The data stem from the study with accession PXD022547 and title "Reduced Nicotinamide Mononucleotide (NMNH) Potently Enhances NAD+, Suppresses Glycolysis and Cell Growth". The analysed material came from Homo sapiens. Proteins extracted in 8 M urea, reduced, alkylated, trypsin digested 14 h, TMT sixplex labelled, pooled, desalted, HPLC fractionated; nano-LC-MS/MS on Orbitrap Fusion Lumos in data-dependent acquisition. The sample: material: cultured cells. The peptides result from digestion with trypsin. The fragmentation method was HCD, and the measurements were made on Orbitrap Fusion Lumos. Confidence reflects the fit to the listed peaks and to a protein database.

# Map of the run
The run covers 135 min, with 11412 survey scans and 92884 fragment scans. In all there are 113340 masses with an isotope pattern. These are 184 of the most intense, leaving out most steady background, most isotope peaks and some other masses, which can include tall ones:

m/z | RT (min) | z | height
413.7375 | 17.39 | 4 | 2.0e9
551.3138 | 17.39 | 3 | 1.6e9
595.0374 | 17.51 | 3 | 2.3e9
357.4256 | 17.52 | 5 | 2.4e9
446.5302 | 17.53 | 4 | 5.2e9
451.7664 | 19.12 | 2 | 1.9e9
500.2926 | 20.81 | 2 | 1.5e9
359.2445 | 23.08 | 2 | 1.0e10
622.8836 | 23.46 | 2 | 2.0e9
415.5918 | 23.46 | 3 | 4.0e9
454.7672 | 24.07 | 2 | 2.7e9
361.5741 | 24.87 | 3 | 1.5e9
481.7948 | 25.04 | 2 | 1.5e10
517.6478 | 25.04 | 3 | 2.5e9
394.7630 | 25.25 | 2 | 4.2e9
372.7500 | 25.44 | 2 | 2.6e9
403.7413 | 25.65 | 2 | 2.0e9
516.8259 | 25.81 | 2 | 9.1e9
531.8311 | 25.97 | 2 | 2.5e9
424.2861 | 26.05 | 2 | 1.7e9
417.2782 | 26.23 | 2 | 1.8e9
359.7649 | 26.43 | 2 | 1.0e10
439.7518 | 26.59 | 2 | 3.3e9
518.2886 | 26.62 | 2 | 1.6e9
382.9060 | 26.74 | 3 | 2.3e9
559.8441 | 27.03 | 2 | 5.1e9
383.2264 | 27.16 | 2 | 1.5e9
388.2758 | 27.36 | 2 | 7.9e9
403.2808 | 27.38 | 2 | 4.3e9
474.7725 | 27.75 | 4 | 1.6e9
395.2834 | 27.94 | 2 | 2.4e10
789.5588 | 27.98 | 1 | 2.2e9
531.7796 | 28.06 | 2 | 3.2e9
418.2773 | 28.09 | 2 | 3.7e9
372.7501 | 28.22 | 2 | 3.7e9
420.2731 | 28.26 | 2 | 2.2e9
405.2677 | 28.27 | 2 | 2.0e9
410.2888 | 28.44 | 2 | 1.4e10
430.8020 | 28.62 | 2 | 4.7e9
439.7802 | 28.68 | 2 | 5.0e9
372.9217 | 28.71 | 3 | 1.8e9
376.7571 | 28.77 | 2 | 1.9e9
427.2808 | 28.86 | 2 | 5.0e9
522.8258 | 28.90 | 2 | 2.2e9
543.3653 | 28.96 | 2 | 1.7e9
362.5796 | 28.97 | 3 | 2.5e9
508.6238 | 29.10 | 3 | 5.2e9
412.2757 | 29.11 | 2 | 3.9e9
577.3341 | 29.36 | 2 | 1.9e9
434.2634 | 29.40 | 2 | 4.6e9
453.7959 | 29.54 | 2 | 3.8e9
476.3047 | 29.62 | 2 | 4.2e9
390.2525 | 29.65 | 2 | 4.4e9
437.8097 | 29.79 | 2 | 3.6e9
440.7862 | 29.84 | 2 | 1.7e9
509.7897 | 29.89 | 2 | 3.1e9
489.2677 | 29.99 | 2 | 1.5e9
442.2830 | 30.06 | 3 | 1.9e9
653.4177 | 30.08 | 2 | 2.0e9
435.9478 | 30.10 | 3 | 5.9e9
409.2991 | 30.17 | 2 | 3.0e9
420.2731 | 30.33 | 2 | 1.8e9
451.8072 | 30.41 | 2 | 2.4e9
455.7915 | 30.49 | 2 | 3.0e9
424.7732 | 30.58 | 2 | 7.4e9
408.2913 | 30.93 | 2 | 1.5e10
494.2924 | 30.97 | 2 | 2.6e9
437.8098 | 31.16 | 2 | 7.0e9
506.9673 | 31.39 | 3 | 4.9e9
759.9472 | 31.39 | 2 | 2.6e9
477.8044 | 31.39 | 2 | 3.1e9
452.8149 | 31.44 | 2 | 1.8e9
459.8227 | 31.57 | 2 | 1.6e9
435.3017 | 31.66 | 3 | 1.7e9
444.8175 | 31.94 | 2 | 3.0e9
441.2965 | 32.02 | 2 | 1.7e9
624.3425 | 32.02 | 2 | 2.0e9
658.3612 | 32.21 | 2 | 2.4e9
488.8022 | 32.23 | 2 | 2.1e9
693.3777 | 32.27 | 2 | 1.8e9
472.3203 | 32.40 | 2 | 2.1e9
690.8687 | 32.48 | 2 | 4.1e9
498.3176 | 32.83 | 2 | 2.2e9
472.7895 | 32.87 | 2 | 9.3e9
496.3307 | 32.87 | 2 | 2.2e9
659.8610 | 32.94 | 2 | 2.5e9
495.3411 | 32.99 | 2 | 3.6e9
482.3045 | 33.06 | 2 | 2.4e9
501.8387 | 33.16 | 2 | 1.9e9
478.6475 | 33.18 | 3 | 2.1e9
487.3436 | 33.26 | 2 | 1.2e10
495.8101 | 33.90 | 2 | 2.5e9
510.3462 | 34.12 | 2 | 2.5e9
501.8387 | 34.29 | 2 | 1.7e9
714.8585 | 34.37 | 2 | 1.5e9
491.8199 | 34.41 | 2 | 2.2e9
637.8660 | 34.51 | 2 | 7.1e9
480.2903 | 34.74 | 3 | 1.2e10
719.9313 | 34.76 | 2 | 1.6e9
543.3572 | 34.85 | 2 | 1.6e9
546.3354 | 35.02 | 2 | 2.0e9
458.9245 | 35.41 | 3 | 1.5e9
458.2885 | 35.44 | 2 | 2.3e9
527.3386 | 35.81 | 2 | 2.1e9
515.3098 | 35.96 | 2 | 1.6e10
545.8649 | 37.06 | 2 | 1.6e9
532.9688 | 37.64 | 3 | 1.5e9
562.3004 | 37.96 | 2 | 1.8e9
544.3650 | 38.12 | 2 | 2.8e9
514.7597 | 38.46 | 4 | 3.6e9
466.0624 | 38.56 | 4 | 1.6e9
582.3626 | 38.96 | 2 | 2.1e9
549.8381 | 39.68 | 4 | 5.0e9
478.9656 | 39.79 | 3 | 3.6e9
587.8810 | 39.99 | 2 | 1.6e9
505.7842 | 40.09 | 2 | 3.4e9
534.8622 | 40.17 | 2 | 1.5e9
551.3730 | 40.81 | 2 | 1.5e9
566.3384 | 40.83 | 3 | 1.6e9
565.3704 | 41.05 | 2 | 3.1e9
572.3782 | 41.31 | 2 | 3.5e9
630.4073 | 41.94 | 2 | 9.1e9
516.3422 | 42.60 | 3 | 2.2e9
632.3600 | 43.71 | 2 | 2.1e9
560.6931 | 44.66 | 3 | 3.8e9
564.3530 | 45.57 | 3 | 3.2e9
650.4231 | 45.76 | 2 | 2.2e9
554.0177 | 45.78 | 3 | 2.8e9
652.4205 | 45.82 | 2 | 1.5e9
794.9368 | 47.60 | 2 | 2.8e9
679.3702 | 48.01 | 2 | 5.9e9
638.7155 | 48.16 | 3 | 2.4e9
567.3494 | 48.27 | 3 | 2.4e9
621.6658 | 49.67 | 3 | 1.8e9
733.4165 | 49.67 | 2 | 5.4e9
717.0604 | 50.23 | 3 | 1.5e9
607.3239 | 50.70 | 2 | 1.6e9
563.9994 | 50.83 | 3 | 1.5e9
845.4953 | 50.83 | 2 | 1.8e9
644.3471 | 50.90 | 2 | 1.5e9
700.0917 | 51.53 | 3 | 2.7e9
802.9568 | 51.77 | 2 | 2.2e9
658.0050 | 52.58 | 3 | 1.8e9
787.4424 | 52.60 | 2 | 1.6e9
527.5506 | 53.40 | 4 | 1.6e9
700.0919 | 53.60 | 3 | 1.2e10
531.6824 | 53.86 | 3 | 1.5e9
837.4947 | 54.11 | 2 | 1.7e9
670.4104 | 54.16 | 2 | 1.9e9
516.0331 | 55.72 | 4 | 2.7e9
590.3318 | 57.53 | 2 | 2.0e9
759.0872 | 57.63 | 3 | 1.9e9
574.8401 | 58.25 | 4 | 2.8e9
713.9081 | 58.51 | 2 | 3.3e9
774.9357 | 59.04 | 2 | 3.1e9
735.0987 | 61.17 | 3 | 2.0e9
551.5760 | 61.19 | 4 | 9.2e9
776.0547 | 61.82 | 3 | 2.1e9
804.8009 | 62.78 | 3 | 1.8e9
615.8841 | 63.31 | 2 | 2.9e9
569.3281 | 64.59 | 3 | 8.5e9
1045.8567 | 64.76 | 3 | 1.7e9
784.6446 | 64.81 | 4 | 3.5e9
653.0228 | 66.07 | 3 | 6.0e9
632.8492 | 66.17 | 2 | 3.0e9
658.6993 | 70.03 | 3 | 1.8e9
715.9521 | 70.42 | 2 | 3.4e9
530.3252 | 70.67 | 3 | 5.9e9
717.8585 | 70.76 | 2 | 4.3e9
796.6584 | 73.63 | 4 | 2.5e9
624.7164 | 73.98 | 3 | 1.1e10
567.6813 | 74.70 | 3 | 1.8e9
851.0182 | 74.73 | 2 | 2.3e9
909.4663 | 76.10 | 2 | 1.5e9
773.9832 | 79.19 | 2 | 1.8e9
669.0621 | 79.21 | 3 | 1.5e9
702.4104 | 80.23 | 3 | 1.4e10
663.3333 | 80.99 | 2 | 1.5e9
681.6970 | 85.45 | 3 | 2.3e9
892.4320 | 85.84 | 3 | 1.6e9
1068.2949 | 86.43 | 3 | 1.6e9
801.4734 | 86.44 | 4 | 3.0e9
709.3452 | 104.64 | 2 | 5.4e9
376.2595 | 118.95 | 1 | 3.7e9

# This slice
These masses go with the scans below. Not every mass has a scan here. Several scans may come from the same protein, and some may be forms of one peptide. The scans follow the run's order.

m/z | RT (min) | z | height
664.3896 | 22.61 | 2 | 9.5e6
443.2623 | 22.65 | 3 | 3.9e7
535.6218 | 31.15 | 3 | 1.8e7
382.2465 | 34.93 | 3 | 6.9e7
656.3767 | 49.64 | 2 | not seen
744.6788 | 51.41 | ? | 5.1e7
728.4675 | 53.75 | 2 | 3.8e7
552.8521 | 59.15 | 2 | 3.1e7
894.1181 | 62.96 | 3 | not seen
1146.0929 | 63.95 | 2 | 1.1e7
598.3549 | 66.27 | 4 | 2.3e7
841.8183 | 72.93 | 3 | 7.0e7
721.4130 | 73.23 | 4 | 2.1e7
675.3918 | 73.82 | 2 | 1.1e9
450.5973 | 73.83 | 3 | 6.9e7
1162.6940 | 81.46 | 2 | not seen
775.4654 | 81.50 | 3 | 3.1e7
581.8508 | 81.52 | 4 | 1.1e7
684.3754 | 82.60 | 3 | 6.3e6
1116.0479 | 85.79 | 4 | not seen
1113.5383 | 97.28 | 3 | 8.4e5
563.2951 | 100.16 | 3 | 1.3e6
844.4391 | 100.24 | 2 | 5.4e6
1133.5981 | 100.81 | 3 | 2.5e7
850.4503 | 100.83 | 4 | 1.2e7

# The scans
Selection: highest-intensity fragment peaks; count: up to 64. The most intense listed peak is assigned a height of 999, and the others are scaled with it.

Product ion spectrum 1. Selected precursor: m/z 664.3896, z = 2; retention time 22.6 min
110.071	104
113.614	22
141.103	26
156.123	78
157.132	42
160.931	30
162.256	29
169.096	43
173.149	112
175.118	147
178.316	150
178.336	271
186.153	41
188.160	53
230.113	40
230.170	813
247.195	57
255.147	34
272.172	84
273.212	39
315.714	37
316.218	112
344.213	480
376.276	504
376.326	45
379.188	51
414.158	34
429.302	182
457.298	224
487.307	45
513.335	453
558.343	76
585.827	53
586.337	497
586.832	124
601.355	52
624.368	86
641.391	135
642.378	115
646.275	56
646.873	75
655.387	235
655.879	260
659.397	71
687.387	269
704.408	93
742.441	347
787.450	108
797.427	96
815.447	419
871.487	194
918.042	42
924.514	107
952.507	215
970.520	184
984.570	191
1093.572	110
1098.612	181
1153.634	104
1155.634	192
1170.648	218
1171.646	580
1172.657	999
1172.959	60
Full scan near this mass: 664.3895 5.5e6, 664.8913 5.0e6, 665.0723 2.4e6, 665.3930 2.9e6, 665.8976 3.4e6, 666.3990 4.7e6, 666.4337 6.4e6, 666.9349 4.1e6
Proposed peptide: [+229.1629]-NLETQHK[+229.1629] [0.99]
Source protein: CCAAT/enhancer-binding protein beta (CEBPB, P17676)
Fragment assignments: 110.071: imm(H), 230.113: internal TQ, 230.170: whole tag, 316.218: a1, 344.213: b1, 376.276: y1, 429.302: a2, 457.298: b2, 513.335: y2, 558.343: a3, 586.337: b3, 624.368: y3-NH3, 641.391: y3, 655.387: precursor-H2O 2+, 655.879: precursor-NH3 2+, 659.397: a4, 687.387: b4, 742.441: y4, 787.450: a5, 815.447: b5, 871.487: y5, 924.514: a6, 952.507: b6, 984.570: y6

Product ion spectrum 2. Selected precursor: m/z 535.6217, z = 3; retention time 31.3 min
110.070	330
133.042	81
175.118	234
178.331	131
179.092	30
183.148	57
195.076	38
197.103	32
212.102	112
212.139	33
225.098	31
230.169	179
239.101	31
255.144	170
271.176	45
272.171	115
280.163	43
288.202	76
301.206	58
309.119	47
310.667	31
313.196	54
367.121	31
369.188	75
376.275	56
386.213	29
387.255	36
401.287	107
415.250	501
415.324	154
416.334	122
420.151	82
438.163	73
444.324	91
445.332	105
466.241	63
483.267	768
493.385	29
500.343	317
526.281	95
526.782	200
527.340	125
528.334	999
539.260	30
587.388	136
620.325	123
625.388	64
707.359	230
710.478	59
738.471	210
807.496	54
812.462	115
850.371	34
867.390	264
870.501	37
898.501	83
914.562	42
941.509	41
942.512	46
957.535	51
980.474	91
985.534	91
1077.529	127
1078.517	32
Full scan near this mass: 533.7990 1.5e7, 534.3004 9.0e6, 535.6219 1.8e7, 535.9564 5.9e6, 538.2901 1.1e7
Proposed peptide: [+229.1629]-ANLPLC[+57.0215]SHPNPR [0.99]
Source protein: Spermidine synthase (SRM, P19623)
Fragment assignments: 110.070: imm(H), 133.042: imm(C(cam)), 175.118: y1, 197.103: internal SH-CO, 212.102: internal PN, 225.098: internal SH, 230.169: whole tag, 255.144: y2-NH3, 272.171: y2, 301.206: b1, 310.667: y5 2+, 369.188: y3-NH3, 386.213: y3, 387.255: a2, 415.250: b2, 466.241: y4-NH3, 483.267: y4, 500.343: a3, 528.334: b3, 620.325: y5, 625.388: b4, 707.359: y6, 710.478: a5, 738.471: b5, 867.390: y7, 870.501: a6, 898.501: b6, 957.535: a7, 980.474: y8, 985.534: b7, 1077.529: y9

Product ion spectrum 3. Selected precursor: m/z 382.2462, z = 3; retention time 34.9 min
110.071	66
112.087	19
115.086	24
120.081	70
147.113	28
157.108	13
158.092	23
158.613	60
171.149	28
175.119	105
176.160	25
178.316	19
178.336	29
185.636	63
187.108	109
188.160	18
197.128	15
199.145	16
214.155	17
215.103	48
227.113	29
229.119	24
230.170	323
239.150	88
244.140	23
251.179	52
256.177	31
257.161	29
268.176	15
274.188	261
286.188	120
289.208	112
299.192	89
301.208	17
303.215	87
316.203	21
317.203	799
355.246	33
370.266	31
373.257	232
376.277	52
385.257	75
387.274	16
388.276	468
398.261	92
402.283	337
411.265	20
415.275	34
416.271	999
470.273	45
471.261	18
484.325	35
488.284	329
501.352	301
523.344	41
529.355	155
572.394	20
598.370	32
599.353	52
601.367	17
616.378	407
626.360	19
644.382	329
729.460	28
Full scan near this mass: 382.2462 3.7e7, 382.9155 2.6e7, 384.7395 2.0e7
Proposed peptide: [+229.1629]-SVVTLLQR [0.90]
Source protein: Bifunctional peptidase and arginyl-hydroxylase JMJD5 (KDM8, Q8N371)
Fragment assignments: 112.087: imm(R-NH3), 157.108: y1-H2O, 158.092: y1-NH3, 171.149: internal VV-CO, 175.119: y1, 199.145: internal VV, 230.170: whole tag, 289.208: a1, 317.203: b1, 388.276: a2, 398.261: b2-H2O, 416.271: b2, 529.355: y4, 598.370: b4-H2O, 616.378: b4, 729.460: b5

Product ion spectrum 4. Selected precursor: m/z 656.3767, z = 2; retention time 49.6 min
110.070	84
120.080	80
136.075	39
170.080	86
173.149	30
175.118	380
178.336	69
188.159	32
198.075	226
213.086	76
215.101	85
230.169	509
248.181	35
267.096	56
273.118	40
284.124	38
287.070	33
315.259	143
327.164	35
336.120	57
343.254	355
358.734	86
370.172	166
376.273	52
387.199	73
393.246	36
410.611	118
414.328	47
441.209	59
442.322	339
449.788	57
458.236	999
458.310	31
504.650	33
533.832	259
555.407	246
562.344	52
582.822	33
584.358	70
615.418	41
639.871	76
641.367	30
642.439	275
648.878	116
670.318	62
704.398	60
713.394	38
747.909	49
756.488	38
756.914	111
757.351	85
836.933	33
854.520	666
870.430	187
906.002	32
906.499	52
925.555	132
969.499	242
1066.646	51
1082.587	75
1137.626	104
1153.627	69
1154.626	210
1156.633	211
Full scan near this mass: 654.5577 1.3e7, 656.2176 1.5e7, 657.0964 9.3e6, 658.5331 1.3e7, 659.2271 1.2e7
Proposed peptide: [+229.1629]-LVLSPDAPDR [0.99]
Source protein: RNA polymerase II subunit A C-terminal domain phosphatase (CTDP1, Q9Y5B0)
Fragment assignments: 175.118: y1, 213.086: internal PD, 230.169: whole tag, 273.118: y2-NH3, 284.124: internal PDA, 315.259: a1, 343.254: b1, 370.172: y3-NH3, 387.199: y3, 414.328: a2, 441.209: y4-NH3, 442.322: b2, 458.236: y4, 555.407: b3, 642.439: b4, 670.318: y6, 757.351: y7, 854.520: b6, 870.430: y8, 925.555: b7, 969.499: y9, 1137.626: b9

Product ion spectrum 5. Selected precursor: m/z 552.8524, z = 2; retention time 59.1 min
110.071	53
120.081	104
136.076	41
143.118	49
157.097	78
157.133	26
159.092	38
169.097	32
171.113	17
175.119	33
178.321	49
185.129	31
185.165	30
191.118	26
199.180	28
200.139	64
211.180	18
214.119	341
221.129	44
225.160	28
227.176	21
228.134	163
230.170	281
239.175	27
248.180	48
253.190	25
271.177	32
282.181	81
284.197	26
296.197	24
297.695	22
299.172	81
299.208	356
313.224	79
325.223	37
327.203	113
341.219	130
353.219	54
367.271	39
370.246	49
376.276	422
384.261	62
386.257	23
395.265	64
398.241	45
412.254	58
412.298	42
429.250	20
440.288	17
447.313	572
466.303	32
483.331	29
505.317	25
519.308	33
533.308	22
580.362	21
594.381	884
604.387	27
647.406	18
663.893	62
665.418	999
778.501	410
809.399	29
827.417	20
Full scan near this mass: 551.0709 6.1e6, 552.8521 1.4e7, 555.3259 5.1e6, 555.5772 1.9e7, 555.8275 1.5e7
Proposed peptide: VGGLLAFAK[+229.1629] [0.99]
Source protein: DNA polymerase delta catalytic subunit (POLD1, P28340)
Fragment assignments: 120.081: imm(F), 143.118: internal GL-CO, 157.097: b2, 157.133: internal LA-CO, 171.113: internal GL, 185.129: internal LA, 199.180: internal LL-CO, 214.119: b3, 227.176: internal LL, 228.134: internal GGL, 230.170: whole tag, 284.197: internal GLL, 299.208: a4, 327.203: b4, 341.219: internal GGLL, 376.276: y1, 440.288: b5, 447.313: y2, 594.381: y3, 647.406: y4-H2O, 665.418: y4, 778.501: y5

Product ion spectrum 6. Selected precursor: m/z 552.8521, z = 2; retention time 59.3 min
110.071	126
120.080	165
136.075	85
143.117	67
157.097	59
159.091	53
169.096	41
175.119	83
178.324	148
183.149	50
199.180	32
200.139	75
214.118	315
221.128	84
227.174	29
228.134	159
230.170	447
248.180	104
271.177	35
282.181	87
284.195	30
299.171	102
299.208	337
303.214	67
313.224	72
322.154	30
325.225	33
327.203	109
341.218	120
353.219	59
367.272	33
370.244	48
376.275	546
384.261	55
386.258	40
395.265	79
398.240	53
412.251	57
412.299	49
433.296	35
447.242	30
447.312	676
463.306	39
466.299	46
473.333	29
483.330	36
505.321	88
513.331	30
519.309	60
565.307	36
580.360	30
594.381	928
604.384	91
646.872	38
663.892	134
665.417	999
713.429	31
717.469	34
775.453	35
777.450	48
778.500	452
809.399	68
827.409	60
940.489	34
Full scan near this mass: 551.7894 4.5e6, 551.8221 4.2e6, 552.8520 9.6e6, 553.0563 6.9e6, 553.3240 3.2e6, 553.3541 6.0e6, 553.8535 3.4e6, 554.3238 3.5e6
Same precursor as scan 5 and at about the same time. The peaks in common include that scan's b2, b3, b4, y1, y2, y3, y4 and y5.
Proposed peptide: VGGLLAFAK[+229.1629] [0.99]
Source protein: DNA polymerase delta catalytic subunit (POLD1, P28340)
Fragment assignments: 120.080: imm(F), 157.097: b2, 199.180: internal LL-CO, 214.118: b3, 227.174: internal LL, 228.134: internal GGL, 230.170: whole tag, 284.195: internal GLL, 299.208: a4, 327.203: b4, 341.218: internal GGLL, 376.275: y1, 447.312: y2, 594.381: y3, 665.417: y4, 778.500: y5

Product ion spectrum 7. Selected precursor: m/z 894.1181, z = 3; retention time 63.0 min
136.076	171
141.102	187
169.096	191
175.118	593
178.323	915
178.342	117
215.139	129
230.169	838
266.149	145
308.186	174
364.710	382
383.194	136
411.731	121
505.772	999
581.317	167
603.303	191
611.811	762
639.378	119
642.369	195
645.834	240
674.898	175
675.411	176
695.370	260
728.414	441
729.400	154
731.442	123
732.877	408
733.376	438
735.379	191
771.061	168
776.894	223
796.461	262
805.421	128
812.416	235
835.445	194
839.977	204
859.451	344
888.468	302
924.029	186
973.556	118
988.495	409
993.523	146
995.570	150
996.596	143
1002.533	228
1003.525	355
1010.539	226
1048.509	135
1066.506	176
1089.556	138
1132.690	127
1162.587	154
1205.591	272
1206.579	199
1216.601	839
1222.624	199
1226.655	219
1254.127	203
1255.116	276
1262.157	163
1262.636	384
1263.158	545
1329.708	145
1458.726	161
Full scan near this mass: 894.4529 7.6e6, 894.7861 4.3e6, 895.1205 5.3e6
Proposed peptide: [+42.0106]-AQEK[+229.1629]MELDLEPDTSYGGTLRR [0.90]
Source protein: PABIR family member 2 (PABIR2, Q7Z309)
Fragment assignments: 136.076: imm(Y), 175.118: y1, 215.139: internal TL, 230.169: whole tag, 364.710: b4 2+, 411.731: y7 2+, 505.772: y9 2+, 603.303: y11-NH3 2+, 611.811: y11 2+, 642.369: y6-NH3, 728.414: b4, 732.877: y13 2+, 733.376: y13 2+ iso1, 805.421: y7-NH3, 859.451: b5, 988.495: b6, 993.523: y9-NH3, 1010.539: y9, 1205.591: y11-NH3, 1216.601: b8, 1222.624: y11, 1329.708: b9, 1458.726: b10

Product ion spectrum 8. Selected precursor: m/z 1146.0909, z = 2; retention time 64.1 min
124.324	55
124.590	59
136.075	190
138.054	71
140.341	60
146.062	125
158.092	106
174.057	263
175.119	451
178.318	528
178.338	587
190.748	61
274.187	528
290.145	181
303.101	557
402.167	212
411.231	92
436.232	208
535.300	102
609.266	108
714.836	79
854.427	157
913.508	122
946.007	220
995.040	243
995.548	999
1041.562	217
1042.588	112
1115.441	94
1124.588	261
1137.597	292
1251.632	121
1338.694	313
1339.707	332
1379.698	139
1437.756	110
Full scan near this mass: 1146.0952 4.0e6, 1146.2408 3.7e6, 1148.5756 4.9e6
Proposed peptide: [+42.0106]-MEVPAAGRVPAEGAPTAAVAEVR [0.90]
Source protein: RNA polymerase II subunit A C-terminal domain phosphatase (CTDP1, Q9Y5B0)
Fragment assignments: 146.062: a1, 158.092: y1-NH3, 174.057: b1, 175.119: y1, 274.187: y2, 303.101: b2, 402.167: b3, 854.427: b8, 913.508: y9, 995.040: y21 2+, 1041.562: y11, 1338.694: y14, 1339.707: y14 iso1, 1437.756: y15

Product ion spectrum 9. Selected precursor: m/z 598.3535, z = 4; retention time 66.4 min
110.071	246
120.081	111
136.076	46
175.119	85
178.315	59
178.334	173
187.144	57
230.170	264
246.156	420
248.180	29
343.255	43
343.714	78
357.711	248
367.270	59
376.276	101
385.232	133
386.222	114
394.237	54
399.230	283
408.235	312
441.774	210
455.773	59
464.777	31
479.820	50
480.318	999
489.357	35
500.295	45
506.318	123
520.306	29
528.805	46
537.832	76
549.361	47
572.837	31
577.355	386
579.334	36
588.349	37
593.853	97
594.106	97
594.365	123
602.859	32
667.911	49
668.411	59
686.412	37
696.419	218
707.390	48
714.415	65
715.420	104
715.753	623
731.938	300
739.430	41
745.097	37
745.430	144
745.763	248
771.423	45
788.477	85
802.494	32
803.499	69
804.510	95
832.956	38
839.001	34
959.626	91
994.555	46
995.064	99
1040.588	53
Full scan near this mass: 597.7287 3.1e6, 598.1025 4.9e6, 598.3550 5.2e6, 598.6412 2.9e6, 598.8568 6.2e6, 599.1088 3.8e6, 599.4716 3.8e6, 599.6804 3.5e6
Proposed peptide: [+229.1629]-LYAHTIAGFLDPEK[+229.1629]K[+229.1629] [0.99]
Source protein: RNA polymerase II subunit A C-terminal domain phosphatase (CTDP1, Q9Y5B0)
Fragment assignments: 110.071: imm(H), 120.081: imm(F), 136.076: imm(Y), 230.170: whole tag, 343.255: b1, 357.711: b4 2+, 367.270: y2 2+, 376.276: y1, 399.230: b5-H2O 2+, 408.235: b5 2+, 455.773: b6-H2O 2+, 464.777: b6 2+, 480.318: y4 2+, 500.295: b7 2+, 506.318: b2, 528.805: b8 2+, 537.832: y5 2+, 549.361: a3, 577.355: b3, 593.853: precursor-H2O 4+, 594.106: precursor-NH3 4+, 667.911: y7 2+, 668.411: y7 2+ iso1, 696.419: y8 2+, 707.390: b11-H2O 2+, 714.415: b4, 731.938: y9 2+, 788.477: y10 2+, 839.001: y11 2+, 959.626: y4

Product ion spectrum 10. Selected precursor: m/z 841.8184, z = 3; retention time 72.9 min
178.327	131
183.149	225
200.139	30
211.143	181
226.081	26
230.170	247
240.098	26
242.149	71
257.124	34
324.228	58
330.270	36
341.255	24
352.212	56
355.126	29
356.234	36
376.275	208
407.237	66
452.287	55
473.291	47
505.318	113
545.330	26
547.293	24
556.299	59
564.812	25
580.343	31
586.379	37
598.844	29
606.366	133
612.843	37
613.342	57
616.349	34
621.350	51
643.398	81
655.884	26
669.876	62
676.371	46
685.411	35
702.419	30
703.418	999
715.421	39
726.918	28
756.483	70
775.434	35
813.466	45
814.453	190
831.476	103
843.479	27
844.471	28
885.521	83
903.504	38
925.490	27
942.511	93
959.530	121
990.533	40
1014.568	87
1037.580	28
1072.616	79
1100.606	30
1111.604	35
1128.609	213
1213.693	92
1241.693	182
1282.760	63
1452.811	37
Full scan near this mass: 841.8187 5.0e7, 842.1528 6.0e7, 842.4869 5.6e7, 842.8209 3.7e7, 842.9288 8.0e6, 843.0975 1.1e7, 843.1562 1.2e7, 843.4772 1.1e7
Proposed peptide: [+229.1629]-K[+229.1629]HEQM[+15.9949]IK[+229.1629]EYQEK[+229.1629] [0.35]
Source protein: Leucine-rich repeat and coiled-coil domain-containing protein 1 (LRRCC1, Q9C099), if the peptide is right
Fragment assignments: 230.170: whole tag, 376.275: y1, 505.318: y2, 556.299: b5-NH3 2+, 564.812: b5 2+, 612.843: b6-NH3 2+, 616.349: y3-NH3, 621.350: b6 2+, 925.490: y5, 1111.604: b5-NH3, 1128.609: b5, 1241.693: b6, 1282.760: y6

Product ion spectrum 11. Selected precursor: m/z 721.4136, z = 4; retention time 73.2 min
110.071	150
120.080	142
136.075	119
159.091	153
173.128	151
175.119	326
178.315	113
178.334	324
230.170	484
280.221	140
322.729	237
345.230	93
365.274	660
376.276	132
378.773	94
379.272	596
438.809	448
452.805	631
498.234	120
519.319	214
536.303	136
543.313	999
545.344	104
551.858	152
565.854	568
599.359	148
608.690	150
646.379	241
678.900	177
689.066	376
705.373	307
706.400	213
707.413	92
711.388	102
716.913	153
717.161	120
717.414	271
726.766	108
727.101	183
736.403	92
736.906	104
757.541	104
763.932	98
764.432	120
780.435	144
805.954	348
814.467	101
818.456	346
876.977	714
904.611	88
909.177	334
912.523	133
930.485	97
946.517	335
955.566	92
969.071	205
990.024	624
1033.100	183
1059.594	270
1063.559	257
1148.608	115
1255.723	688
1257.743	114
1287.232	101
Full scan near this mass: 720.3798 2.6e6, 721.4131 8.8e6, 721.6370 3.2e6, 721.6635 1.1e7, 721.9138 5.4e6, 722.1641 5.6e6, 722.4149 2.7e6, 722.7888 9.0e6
Proposed peptide: [+229.1629]-K[+229.1629]GIFPEPERDPVIQIC[+57.0215]SLGLR [0.99]
Source protein: DNA polymerase delta catalytic subunit (POLD1, P28340)
Fragment assignments: 120.080: imm(F), 175.119: y1, 230.170: whole tag, 322.729: b2 2+, 345.230: y3, 379.272: b3 2+, 452.805: b4 2+, 498.234: internal PERD, 543.313: b10 3+, 545.344: y5, 565.854: b6 2+, 608.690: b12 3+, 646.379: b13 3+, 678.900: b8 2+, 689.066: b14 3+, 705.373: y6, 711.388: internal PVIQIC[+57.0215], 716.913: precursor-H2O 4+, 717.161: precursor-NH3 4+, 717.414: precursor-NH3 4+ iso1, 726.766: b15 3+, 727.101: b15 3+ iso1, 757.541: b3, 763.932: y13 2+, 764.432: y13 2+ iso1, 805.954: b10-NH3 2+, 814.467: b10 2+, 818.456: y7, 876.977: y15 2+, 904.611: b4, 912.523: b12 2+, 946.517: y8, 969.071: b13 2+, 990.024: y17 2+, 1033.100: b14 2+, 1059.594: y9, 1063.559: y18 2+, 1148.608: y20 2+, 1255.723: y11

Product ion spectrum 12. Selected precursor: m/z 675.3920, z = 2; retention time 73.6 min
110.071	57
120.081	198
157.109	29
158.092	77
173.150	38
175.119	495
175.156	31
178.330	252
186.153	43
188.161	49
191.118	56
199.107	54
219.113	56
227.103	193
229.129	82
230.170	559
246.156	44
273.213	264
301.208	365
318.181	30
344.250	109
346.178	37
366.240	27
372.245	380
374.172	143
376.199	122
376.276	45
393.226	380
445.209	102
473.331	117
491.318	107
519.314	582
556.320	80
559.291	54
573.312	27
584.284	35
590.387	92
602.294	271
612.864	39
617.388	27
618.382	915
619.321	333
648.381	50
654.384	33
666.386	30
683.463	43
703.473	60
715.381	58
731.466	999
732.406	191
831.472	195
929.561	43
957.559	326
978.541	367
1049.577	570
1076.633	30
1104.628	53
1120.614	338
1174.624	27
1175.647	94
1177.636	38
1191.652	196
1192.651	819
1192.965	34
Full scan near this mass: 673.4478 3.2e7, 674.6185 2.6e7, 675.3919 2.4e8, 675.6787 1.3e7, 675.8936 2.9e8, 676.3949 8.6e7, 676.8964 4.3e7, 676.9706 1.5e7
Proposed peptide: [+229.1629]-AAFVLPEFAR [0.99]
Source protein: Spermidine synthase (SRM, P19623)
Fragment assignments: 120.081: imm(F), 157.109: y1-H2O, 158.092: y1-NH3, 175.119: y1, 191.118: internal AF-CO, 199.107: internal PE-CO, 219.113: internal AF, 227.103: internal PE, 229.129: y2-NH3, 230.170: whole tag, 246.156: y2, 273.213: a1, 301.208: b1, 318.181: internal AFV, 344.250: a2, 372.245: b2, 374.172: internal PEF, 376.199: y3-NH3, 393.226: y3, 445.209: internal PEFA, 491.318: a3, 519.314: b3, 590.387: a4, 602.294: y5-NH3, 618.382: b4, 619.321: y5, 666.386: precursor-H2O 2+, 703.473: a5, 715.381: y6-NH3, 731.466: b5, 732.406: y6, 831.472: y7, 929.561: a7, 957.559: b7, 978.541: y8, 1049.577: y9, 1076.633: a8, 1104.628: b8

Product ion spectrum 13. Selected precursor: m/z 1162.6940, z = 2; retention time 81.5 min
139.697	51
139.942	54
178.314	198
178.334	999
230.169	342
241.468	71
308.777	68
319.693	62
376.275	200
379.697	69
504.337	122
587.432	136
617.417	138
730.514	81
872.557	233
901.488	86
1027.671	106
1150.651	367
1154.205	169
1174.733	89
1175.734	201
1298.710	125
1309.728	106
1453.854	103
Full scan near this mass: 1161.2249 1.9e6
Proposed peptide: [+229.1629]-K[+229.1629]GIDYDFPSLILQK[+229.1629] [0.99]
Source protein: MKI67 FHA domain-interacting nucleolar phosphoprotein (NIFK, Q9BYG3)
Fragment assignments: 230.169: whole tag, 376.275: y1, 504.337: y2, 587.432: b1, 617.417: y3, 730.514: y4, 872.557: b4, 1027.671: y7, 1150.651: b6, 1174.733: y8

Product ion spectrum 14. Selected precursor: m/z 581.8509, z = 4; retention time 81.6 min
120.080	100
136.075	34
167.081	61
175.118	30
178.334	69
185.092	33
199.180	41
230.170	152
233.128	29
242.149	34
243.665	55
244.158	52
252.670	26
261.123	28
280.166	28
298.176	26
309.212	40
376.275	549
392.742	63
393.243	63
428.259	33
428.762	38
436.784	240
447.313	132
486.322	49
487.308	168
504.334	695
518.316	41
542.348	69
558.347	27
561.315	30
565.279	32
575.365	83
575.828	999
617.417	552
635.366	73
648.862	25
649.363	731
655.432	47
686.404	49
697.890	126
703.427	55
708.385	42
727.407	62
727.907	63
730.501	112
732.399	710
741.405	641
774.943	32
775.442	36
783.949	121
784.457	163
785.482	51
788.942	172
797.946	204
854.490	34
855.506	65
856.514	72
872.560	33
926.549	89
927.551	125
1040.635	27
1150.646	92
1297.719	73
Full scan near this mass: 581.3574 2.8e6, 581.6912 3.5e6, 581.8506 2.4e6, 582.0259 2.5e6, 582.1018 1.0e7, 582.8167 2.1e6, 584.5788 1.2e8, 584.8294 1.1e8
Same neutral mass as scan 13, at another charge and at about the same time. The peaks in common include that scan's b4, b6, y1, y2, y3 and y4.
Proposed peptide: [+229.1629]-K[+229.1629]GIDYDFPSLILQK[+229.1629] [0.99]
Source protein: MKI67 FHA domain-interacting nucleolar phosphoprotein (NIFK, Q9BYG3)
Fragment assignments: 120.080: imm(F), 136.075: imm(Y), 167.081: internal PS-H2O, 185.092: internal PS, 230.170: whole tag, 242.149: internal LQ, 244.158: y2-NH3 2+, 252.670: y2 2+, 280.166: internal PSL-H2O, 298.176: internal PSL, 309.212: y3 2+, 376.275: y1, 436.784: b4 2+, 486.322: y2-H2O, 487.308: y2-NH3, 504.334: y2, 518.316: b5 2+, 575.828: b6 2+, 617.417: y3, 649.363: b7 2+, 697.890: b8 2+, 730.501: y4, 732.399: b9-H2O 2+, 741.405: b9 2+, 788.942: b10-H2O 2+, 797.946: b10 2+, 854.490: b11 2+, 872.560: b4, 1150.646: b6, 1297.719: b7

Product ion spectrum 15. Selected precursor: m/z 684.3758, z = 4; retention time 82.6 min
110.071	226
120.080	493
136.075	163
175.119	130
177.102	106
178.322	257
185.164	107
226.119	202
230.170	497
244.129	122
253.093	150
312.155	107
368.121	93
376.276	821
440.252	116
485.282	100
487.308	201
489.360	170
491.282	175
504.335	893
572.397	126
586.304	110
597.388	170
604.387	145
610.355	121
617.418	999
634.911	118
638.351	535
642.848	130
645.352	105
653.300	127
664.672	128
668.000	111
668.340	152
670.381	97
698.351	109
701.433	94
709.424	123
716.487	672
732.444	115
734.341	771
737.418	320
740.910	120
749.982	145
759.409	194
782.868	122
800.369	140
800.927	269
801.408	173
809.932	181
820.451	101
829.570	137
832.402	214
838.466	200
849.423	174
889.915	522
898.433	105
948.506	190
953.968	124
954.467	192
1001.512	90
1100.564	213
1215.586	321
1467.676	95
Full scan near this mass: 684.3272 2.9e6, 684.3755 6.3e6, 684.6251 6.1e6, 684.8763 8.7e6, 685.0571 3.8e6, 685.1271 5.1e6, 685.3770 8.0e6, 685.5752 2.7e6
Proposed peptide: [+229.1629]-SHAALHILGC[+57.0215]LDT[-18.0106]LAAM[+15.9949]QDLK[+229.1629] [0.35]
Source protein: E3 ubiquitin-protein ligase MYCBP2 (MYCBP2, O75592), if the peptide is right
Fragment assignments: 110.071: imm(H), 230.170: whole tag, 376.276: y1, 489.360: y2, 604.387: y3, 645.352: b10 2+, 709.424: b5, 732.444: y4, 759.409: b12 2+, 800.927: b13 2+

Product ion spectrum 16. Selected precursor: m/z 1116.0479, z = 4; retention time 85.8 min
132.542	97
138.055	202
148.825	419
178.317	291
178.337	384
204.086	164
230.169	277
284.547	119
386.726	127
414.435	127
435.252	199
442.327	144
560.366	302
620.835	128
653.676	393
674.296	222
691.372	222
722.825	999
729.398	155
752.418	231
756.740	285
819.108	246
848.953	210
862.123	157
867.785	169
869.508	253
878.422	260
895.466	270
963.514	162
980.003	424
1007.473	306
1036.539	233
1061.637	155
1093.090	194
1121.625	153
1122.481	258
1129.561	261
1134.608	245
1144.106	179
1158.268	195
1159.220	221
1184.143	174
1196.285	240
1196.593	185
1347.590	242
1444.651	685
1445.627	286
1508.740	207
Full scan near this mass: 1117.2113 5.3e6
Proposed peptide: [+229.1629]-LFFDK[+229.1629]RDNSDFDLLTVSETANEPPQDEGNSFNSPR with an M+1 precursor [0.90]
Source protein: Eukaryotic translation initiation factor 3 subunit D (EIF3D, O15371)
Fragment assignments: 230.169: whole tag, 653.676: b12 3+, 674.296: y12 2+, 691.372: b13 3+, 722.825: y13 2+, 752.418: b4, 848.953: b10 2+, 867.785: b18 3+, 878.422: y8, 980.003: b12 2+, 1007.473: y9, 1036.539: b13 2+, 1093.090: b14 2+, 1122.481: y10, 1134.608: b15-H2O 2+, 1184.143: b16-H2O 2+, 1347.590: y12, 1444.651: y13, 1508.740: b22 2+

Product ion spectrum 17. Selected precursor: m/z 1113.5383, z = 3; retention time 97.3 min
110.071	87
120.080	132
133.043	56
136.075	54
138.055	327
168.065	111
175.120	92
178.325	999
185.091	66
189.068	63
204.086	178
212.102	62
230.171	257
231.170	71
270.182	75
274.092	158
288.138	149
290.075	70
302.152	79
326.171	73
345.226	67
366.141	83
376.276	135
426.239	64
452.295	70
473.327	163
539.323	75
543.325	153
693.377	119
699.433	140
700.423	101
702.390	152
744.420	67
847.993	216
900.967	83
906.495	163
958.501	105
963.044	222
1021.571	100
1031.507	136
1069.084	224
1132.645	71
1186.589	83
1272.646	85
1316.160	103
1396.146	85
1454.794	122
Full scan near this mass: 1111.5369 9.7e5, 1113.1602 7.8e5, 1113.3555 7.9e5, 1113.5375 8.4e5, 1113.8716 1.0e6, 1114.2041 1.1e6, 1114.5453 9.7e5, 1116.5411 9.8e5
Proposed peptide: unidentified

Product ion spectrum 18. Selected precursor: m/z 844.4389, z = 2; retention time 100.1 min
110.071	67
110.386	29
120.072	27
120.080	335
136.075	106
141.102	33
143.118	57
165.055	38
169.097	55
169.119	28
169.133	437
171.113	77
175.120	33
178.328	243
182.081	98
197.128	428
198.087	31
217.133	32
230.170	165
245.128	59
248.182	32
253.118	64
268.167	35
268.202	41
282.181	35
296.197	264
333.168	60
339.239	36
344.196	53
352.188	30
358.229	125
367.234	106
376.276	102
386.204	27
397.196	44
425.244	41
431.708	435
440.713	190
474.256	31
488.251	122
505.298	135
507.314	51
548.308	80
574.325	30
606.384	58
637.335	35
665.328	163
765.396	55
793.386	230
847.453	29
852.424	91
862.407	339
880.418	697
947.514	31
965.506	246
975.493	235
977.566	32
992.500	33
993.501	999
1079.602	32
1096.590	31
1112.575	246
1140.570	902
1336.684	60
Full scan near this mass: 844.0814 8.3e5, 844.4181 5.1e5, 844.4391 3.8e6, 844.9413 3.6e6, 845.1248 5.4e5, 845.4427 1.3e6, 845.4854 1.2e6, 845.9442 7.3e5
Proposed peptide: [+229.1629]-QFC[+57.0215]QSLFPVVAY [0.99]
Source protein: Spermidine synthase (SRM, P19623)
Fragment assignments: 120.080: imm(F), 136.075: imm(Y), 143.118: internal VA-CO, 169.133: internal PV-CO, 171.113: internal VA, 182.081: y1, 197.128: internal PV, 217.133: internal FP-CO, 230.170: whole tag, 245.128: internal FP, 253.118: y2, 296.197: internal PVV, 344.196: internal FPV, 352.188: y3, 358.229: b1, 367.234: internal PVVA, 505.298: b2, 548.308: y5, 637.335: a3, 665.328: b3, 765.396: a4, 793.386: b4, 852.424: a5, 862.407: b5-H2O, 880.418: b5, 965.506: a6, 975.493: b6-H2O, 993.501: b6, 1112.575: a7, 1140.570: b7, 1336.684: b9

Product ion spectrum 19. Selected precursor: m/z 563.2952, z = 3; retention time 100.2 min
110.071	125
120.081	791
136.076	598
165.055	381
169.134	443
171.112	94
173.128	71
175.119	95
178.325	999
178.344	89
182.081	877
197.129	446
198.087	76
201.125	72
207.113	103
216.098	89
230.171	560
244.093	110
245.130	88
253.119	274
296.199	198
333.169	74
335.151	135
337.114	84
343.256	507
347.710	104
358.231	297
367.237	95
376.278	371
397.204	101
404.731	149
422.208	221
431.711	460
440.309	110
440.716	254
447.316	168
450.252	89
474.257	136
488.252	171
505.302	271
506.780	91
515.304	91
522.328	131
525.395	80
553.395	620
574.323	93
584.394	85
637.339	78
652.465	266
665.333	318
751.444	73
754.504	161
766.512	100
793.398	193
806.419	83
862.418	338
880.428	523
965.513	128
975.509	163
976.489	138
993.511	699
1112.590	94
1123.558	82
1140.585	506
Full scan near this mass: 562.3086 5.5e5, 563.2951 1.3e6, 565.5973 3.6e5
The same neutral mass as scan 18, in a different charge state and at about the same time. The peaks in common include scan 18's b2, b3, b4, b5, b6, b7, y1 and y2.
Proposed peptide: [+229.1629]-QFC[+57.0215]QSLFPVVAY [0.99]
Source protein: Spermidine synthase (SRM, P19623)
Fragment assignments: 120.081: imm(F), 136.076: imm(Y), 182.081: y1, 230.171: whole tag, 253.119: y2, 296.199: internal PVV, 358.231: b1, 367.237: internal PVVA, 505.302: b2, 637.339: a3, 665.333: b3, 793.398: b4, 862.418: b5-H2O, 880.428: b5, 965.513: a6, 975.509: b6-H2O, 976.489: b6-NH3, 993.511: b6, 1112.590: a7, 1123.558: b7-NH3, 1140.585: b7

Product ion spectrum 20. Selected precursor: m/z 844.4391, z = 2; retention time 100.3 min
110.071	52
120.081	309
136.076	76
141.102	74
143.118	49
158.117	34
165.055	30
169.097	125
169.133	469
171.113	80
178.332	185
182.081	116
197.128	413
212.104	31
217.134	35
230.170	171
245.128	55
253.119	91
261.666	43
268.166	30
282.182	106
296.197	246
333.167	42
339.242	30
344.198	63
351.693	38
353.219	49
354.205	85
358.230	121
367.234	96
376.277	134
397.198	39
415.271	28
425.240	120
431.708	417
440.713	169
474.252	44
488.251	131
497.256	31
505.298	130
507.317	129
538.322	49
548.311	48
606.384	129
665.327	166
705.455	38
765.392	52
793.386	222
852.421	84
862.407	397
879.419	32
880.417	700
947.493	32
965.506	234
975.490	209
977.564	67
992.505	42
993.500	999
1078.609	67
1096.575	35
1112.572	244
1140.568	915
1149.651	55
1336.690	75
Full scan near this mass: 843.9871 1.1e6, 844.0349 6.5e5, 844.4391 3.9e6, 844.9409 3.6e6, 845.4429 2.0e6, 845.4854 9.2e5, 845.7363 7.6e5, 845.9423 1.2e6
The same neutral mass as scan 19, in a different charge state and at about the same time. Recurring here: that scan's b2, b3, b4, b5, b6, b7, y1 and y2.
Proposed peptide: [+229.1629]-QFC[+57.0215]QSLFPVVAY [0.99]
Source protein: Spermidine synthase (SRM, P19623)
Fragment assignments: 120.081: imm(F), 136.076: imm(Y), 143.118: internal VA-CO, 169.133: internal PV-CO, 171.113: internal VA, 182.081: y1, 197.128: internal PV, 217.134: internal FP-CO, 230.170: whole tag, 245.128: internal FP, 253.119: y2, 296.197: internal PVV, 344.198: internal FPV, 358.230: b1, 367.234: internal PVVA, 505.298: b2, 548.311: y5, 665.327: b3, 765.392: a4, 793.386: b4, 852.421: a5, 862.407: b5-H2O, 880.417: b5, 965.506: a6, 975.490: b6-H2O, 993.500: b6, 1112.572: a7, 1140.568: b7, 1336.690: b9

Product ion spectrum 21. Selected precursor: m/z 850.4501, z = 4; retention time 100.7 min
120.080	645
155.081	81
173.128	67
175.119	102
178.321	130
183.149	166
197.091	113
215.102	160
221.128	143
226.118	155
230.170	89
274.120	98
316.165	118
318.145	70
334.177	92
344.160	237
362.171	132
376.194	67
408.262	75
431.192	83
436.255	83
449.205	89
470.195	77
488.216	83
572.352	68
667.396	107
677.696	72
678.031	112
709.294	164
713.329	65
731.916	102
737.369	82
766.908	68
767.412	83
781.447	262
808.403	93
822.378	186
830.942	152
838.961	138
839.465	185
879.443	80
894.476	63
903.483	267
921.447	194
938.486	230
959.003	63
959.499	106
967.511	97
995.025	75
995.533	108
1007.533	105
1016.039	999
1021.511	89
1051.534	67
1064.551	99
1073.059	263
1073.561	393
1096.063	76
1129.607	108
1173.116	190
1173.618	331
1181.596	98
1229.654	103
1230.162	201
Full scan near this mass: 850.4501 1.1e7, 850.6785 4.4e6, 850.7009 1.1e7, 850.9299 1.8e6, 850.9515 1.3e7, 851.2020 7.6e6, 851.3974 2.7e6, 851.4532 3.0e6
Proposed peptide: [+42.0106]-ATFSGPAGPILSLNPQEDVEFQK[+229.1629]EVAQVR [0.99]
Source protein: MKI67 FHA domain-interacting nucleolar phosphoprotein (NIFK, Q9BYG3)
Fragment assignments: 120.080: imm(F), 155.081: internal GP, 175.119: y1, 197.091: b2-H2O, 215.102: b2, 226.118: internal PQ, 230.170: whole tag, 334.177: a3, 344.160: b3-H2O, 362.171: b3, 431.192: b4-H2O, 436.255: internal PAGPI, 449.205: b4, 488.216: b5-H2O, 572.352: y5, 667.396: y9 2+, 677.696: y15 3+, 678.031: y15 3+ iso1, 713.329: b8-H2O, 731.916: y10 2+, 781.447: y11 2+, 838.961: y12 2+, 839.465: y12 2+ iso1, 894.476: y13-H2O 2+, 903.483: y13 2+, 959.003: y14-NH3 2+, 959.499: y14-NH3 2+ iso1, 967.511: y14 2+, 1007.533: y15-NH3 2+, 1016.039: y15 2+, 1064.551: y16-NH3 2+, 1073.059: y16 2+, 1073.561: y16 2+ iso1, 1129.607: y17 2+, 1173.116: y18 2+, 1173.618: y18 2+ iso1, 1229.654: y19 2+, 1230.162: y19 2+ iso1
Probable co-eluting peptide: [+229.1629]-QLYEEEIRELQSQISDTSVVLSMDNSR, 4+, precursor 850.43. Ions: 376.194: y3, 709.294: y6, 822.378: y7, 921.447: y8

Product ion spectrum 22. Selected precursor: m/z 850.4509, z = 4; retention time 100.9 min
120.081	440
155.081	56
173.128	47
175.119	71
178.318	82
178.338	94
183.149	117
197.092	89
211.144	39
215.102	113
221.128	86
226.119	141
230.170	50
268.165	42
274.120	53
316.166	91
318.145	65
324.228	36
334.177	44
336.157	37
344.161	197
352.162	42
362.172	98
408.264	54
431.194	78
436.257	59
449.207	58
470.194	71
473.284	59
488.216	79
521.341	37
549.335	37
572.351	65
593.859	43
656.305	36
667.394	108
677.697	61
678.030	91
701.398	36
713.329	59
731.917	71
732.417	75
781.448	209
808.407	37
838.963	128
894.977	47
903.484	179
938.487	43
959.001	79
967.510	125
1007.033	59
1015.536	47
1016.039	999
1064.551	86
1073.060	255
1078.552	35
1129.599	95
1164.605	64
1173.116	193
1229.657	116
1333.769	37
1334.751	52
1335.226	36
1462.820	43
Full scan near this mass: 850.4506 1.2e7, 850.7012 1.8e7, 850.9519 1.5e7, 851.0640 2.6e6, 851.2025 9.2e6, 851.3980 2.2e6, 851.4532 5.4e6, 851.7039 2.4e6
Same precursor as scan 21 and at about the same time. The peaks in common include scan 21's y13 2+, y14 2+, y15 2+, y15 3+, y16 2+, y17 2+, y18 2+ and y19 2+.
Proposed peptide: [+42.0106]-ATFSGPAGPILSLNPQEDVEFQK[+229.1629]EVAQVR [0.99]
Source protein: MKI67 FHA domain-interacting nucleolar phosphoprotein (NIFK, Q9BYG3)
Fragment assignments: 120.081: imm(F), 155.081: internal GP, 175.119: y1, 183.149: internal PI-CO, 197.092: b2-H2O, 211.144: internal PI, 215.102: b2, 226.119: internal PQ, 230.170: whole tag, 268.165: internal GPI, 318.145: internal TFS-H2O, 324.228: internal PIL, 334.177: a3, 336.157: internal TFS, 344.161: b3-H2O, 362.172: b3, 431.194: b4-H2O, 436.257: internal PAGPI, 449.207: b4, 473.284: y4, 488.216: b5-H2O, 572.351: y5, 593.859: y8 2+, 656.305: b7-H2O, 667.394: y9 2+, 677.697: y15 3+, 678.030: y15 3+ iso1, 701.398: y6, 713.329: b8-H2O, 731.917: y10 2+, 732.417: y10 2+ iso1, 781.448: y11 2+, 838.963: y12 2+, 894.977: y13-NH3 2+, 903.484: y13 2+, 959.001: y14-NH3 2+, 967.510: y14 2+, 1007.033: y15-H2O 2+, 1016.039: y15 2+, 1064.551: y16-NH3 2+, 1073.060: y16 2+, 1129.599: y17 2+, 1164.605: y18-NH3 2+, 1173.116: y18 2+, 1229.657: y19 2+, 1333.769: y9, 1462.820: y10

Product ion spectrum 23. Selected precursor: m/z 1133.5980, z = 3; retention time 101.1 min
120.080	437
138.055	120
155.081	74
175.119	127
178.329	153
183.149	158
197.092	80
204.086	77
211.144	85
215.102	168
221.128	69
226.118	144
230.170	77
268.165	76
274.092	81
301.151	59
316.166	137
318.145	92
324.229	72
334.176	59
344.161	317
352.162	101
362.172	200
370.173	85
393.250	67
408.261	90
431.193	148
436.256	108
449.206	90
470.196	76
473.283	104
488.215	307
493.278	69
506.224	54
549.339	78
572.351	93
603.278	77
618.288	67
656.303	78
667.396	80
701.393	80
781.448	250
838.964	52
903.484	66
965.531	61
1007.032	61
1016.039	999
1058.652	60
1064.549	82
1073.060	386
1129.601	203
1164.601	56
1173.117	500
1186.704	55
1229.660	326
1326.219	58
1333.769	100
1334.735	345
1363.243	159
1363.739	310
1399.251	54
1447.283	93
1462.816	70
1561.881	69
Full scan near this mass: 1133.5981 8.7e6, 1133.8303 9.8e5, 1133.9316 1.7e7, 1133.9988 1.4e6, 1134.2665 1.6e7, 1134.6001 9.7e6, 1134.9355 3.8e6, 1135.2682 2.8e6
The same neutral mass as scan 21, at another charge and at about the same time. Shared peaks include that scan's y11 2+, y12 2+, y13 2+, y15 2+, y16 2+, y17 2+, y18 2+ and y19 2+.
Proposed peptide: [+42.0106]-ATFSGPAGPILSLNPQEDVEFQK[+229.1629]EVAQVR [0.99]
Source protein: MKI67 FHA domain-interacting nucleolar phosphoprotein (NIFK, Q9BYG3)
Fragment assignments: 120.080: imm(F), 155.081: internal GP, 175.119: y1, 183.149: internal PI-CO, 197.092: b2-H2O, 211.144: internal PI, 215.102: b2, 226.118: internal PQ, 230.170: whole tag, 268.165: internal GPI, 324.229: internal PIL, 334.176: a3, 344.161: b3-H2O, 362.172: b3, 431.193: b4-H2O, 436.256: internal PAGPI, 449.206: b4, 473.283: y4, 488.215: b5-H2O, 506.224: b5, 549.339: internal PAGPIL, 572.351: y5, 603.278: b6, 656.303: b7-H2O, 667.396: y9 2+, 701.393: y6, 781.448: y11 2+, 838.964: y12 2+, 903.484: y13 2+, 1007.032: y15-H2O 2+, 1016.039: y15 2+, 1058.652: y7, 1064.549: y16-NH3 2+, 1073.060: y16 2+, 1129.601: y17 2+, 1164.601: y18-NH3 2+, 1173.117: y18 2+, 1186.704: y8, 1229.660: y19 2+, 1326.219: y21-NH3 2+, 1333.769: y9, 1334.735: y21 2+, 1363.243: y22 2+, 1363.739: y22 2+ iso1, 1447.283: y24 2+, 1462.816: y10, 1561.881: y11

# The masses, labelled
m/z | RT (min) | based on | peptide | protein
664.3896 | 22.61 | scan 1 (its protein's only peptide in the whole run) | [+229.1629]-NLETQHK[+229.1629] | CEBPB (rests on one peptide)
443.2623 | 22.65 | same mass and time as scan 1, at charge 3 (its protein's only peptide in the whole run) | [+229.1629]-NLETQHK[+229.1629] | CEBPB (rests on one peptide)
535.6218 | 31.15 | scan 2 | [+229.1629]-ANLPLC[+57.0215]SHPNPR | SRM
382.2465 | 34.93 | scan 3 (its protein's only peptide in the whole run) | [+229.1629]-SVVTLLQR | KDM8 (rests on one peptide)
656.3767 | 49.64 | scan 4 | [+229.1629]-LVLSPDAPDR | CTDP1
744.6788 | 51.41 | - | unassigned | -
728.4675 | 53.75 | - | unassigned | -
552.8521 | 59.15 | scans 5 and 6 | VGGLLAFAK[+229.1629] | POLD1
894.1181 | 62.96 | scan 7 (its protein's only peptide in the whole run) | [+42.0106]-AQEK[+229.1629]MELDLEPDTSYGGTLRR | PABIR2 (rests on one peptide)
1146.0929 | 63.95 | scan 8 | [+42.0106]-MEVPAAGRVPAEGAPTAAVAEVR | CTDP1
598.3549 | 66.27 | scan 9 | [+229.1629]-LYAHTIAGFLDPEK[+229.1629]K[+229.1629] | CTDP1
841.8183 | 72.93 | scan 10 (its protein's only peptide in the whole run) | [+229.1629]-K[+229.1629]HEQM[+15.9949]IK[+229.1629]EYQEK[+229.1629] (only a guess) | LRRCC1, if the peptide is right (rests on one peptide)
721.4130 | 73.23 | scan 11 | [+229.1629]-K[+229.1629]GIFPEPERDPVIQIC[+57.0215]SLGLR | POLD1
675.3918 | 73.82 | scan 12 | [+229.1629]-AAFVLPEFAR | SRM
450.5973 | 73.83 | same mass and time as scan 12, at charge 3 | [+229.1629]-AAFVLPEFAR | SRM
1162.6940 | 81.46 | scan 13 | [+229.1629]-K[+229.1629]GIDYDFPSLILQK[+229.1629] | NIFK
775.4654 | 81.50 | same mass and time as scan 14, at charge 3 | [+229.1629]-K[+229.1629]GIDYDFPSLILQK[+229.1629] | NIFK
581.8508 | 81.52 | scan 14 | [+229.1629]-K[+229.1629]GIDYDFPSLILQK[+229.1629] | NIFK
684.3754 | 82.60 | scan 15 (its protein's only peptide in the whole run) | [+229.1629]-SHAALHILGC[+57.0215]LDT[-18.0106]LAAM[+15.9949]QDLK[+229.1629] (only a guess) | MYCBP2, if the peptide is right (rests on one peptide)
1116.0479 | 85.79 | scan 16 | [+229.1629]-LFFDK[+229.1629]RDNSDFDLLTVSETANEPPQDEGNSFNSPR with an M+1 precursor | EIF3D
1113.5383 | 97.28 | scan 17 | unassigned | -
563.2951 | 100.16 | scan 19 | [+229.1629]-QFC[+57.0215]QSLFPVVAY | SRM
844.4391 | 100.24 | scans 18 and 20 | [+229.1629]-QFC[+57.0215]QSLFPVVAY | SRM
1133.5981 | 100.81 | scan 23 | [+42.0106]-ATFSGPAGPILSLNPQEDVEFQK[+229.1629]EVAQVR | NIFK
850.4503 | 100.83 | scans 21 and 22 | [+42.0106]-ATFSGPAGPILSLNPQEDVEFQK[+229.1629]EVAQVR | NIFK

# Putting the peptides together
- Scans 2, 12, 18, 19 and 20: 3 peptides of Spermidine synthase (SRM, P19623). These scans cover residues 84-95, 222-233 and 286-295 of its 302 residues.
- Scans 4, 8 and 9: 3 peptides of RNA polymerase II subunit A C-terminal domain phosphatase (CTDP1, Q9Y5B0). These scans cover residues 1-23, 251-265 and 671-680 of its 961 residues.
- Scans 5, 6 and 11: 2 peptides of DNA polymerase delta catalytic subunit (POLD1, P28340). These scans cover residues 323-343 and 999-1007 of its 1107 residues.
- Scans 13, 14, 21, 22 and 23: 2 peptides of MKI67 FHA domain-interacting nucleolar phosphoprotein (NIFK, Q9BYG3). These scans cover residues 2-30 and 179-192 of its 293 residues.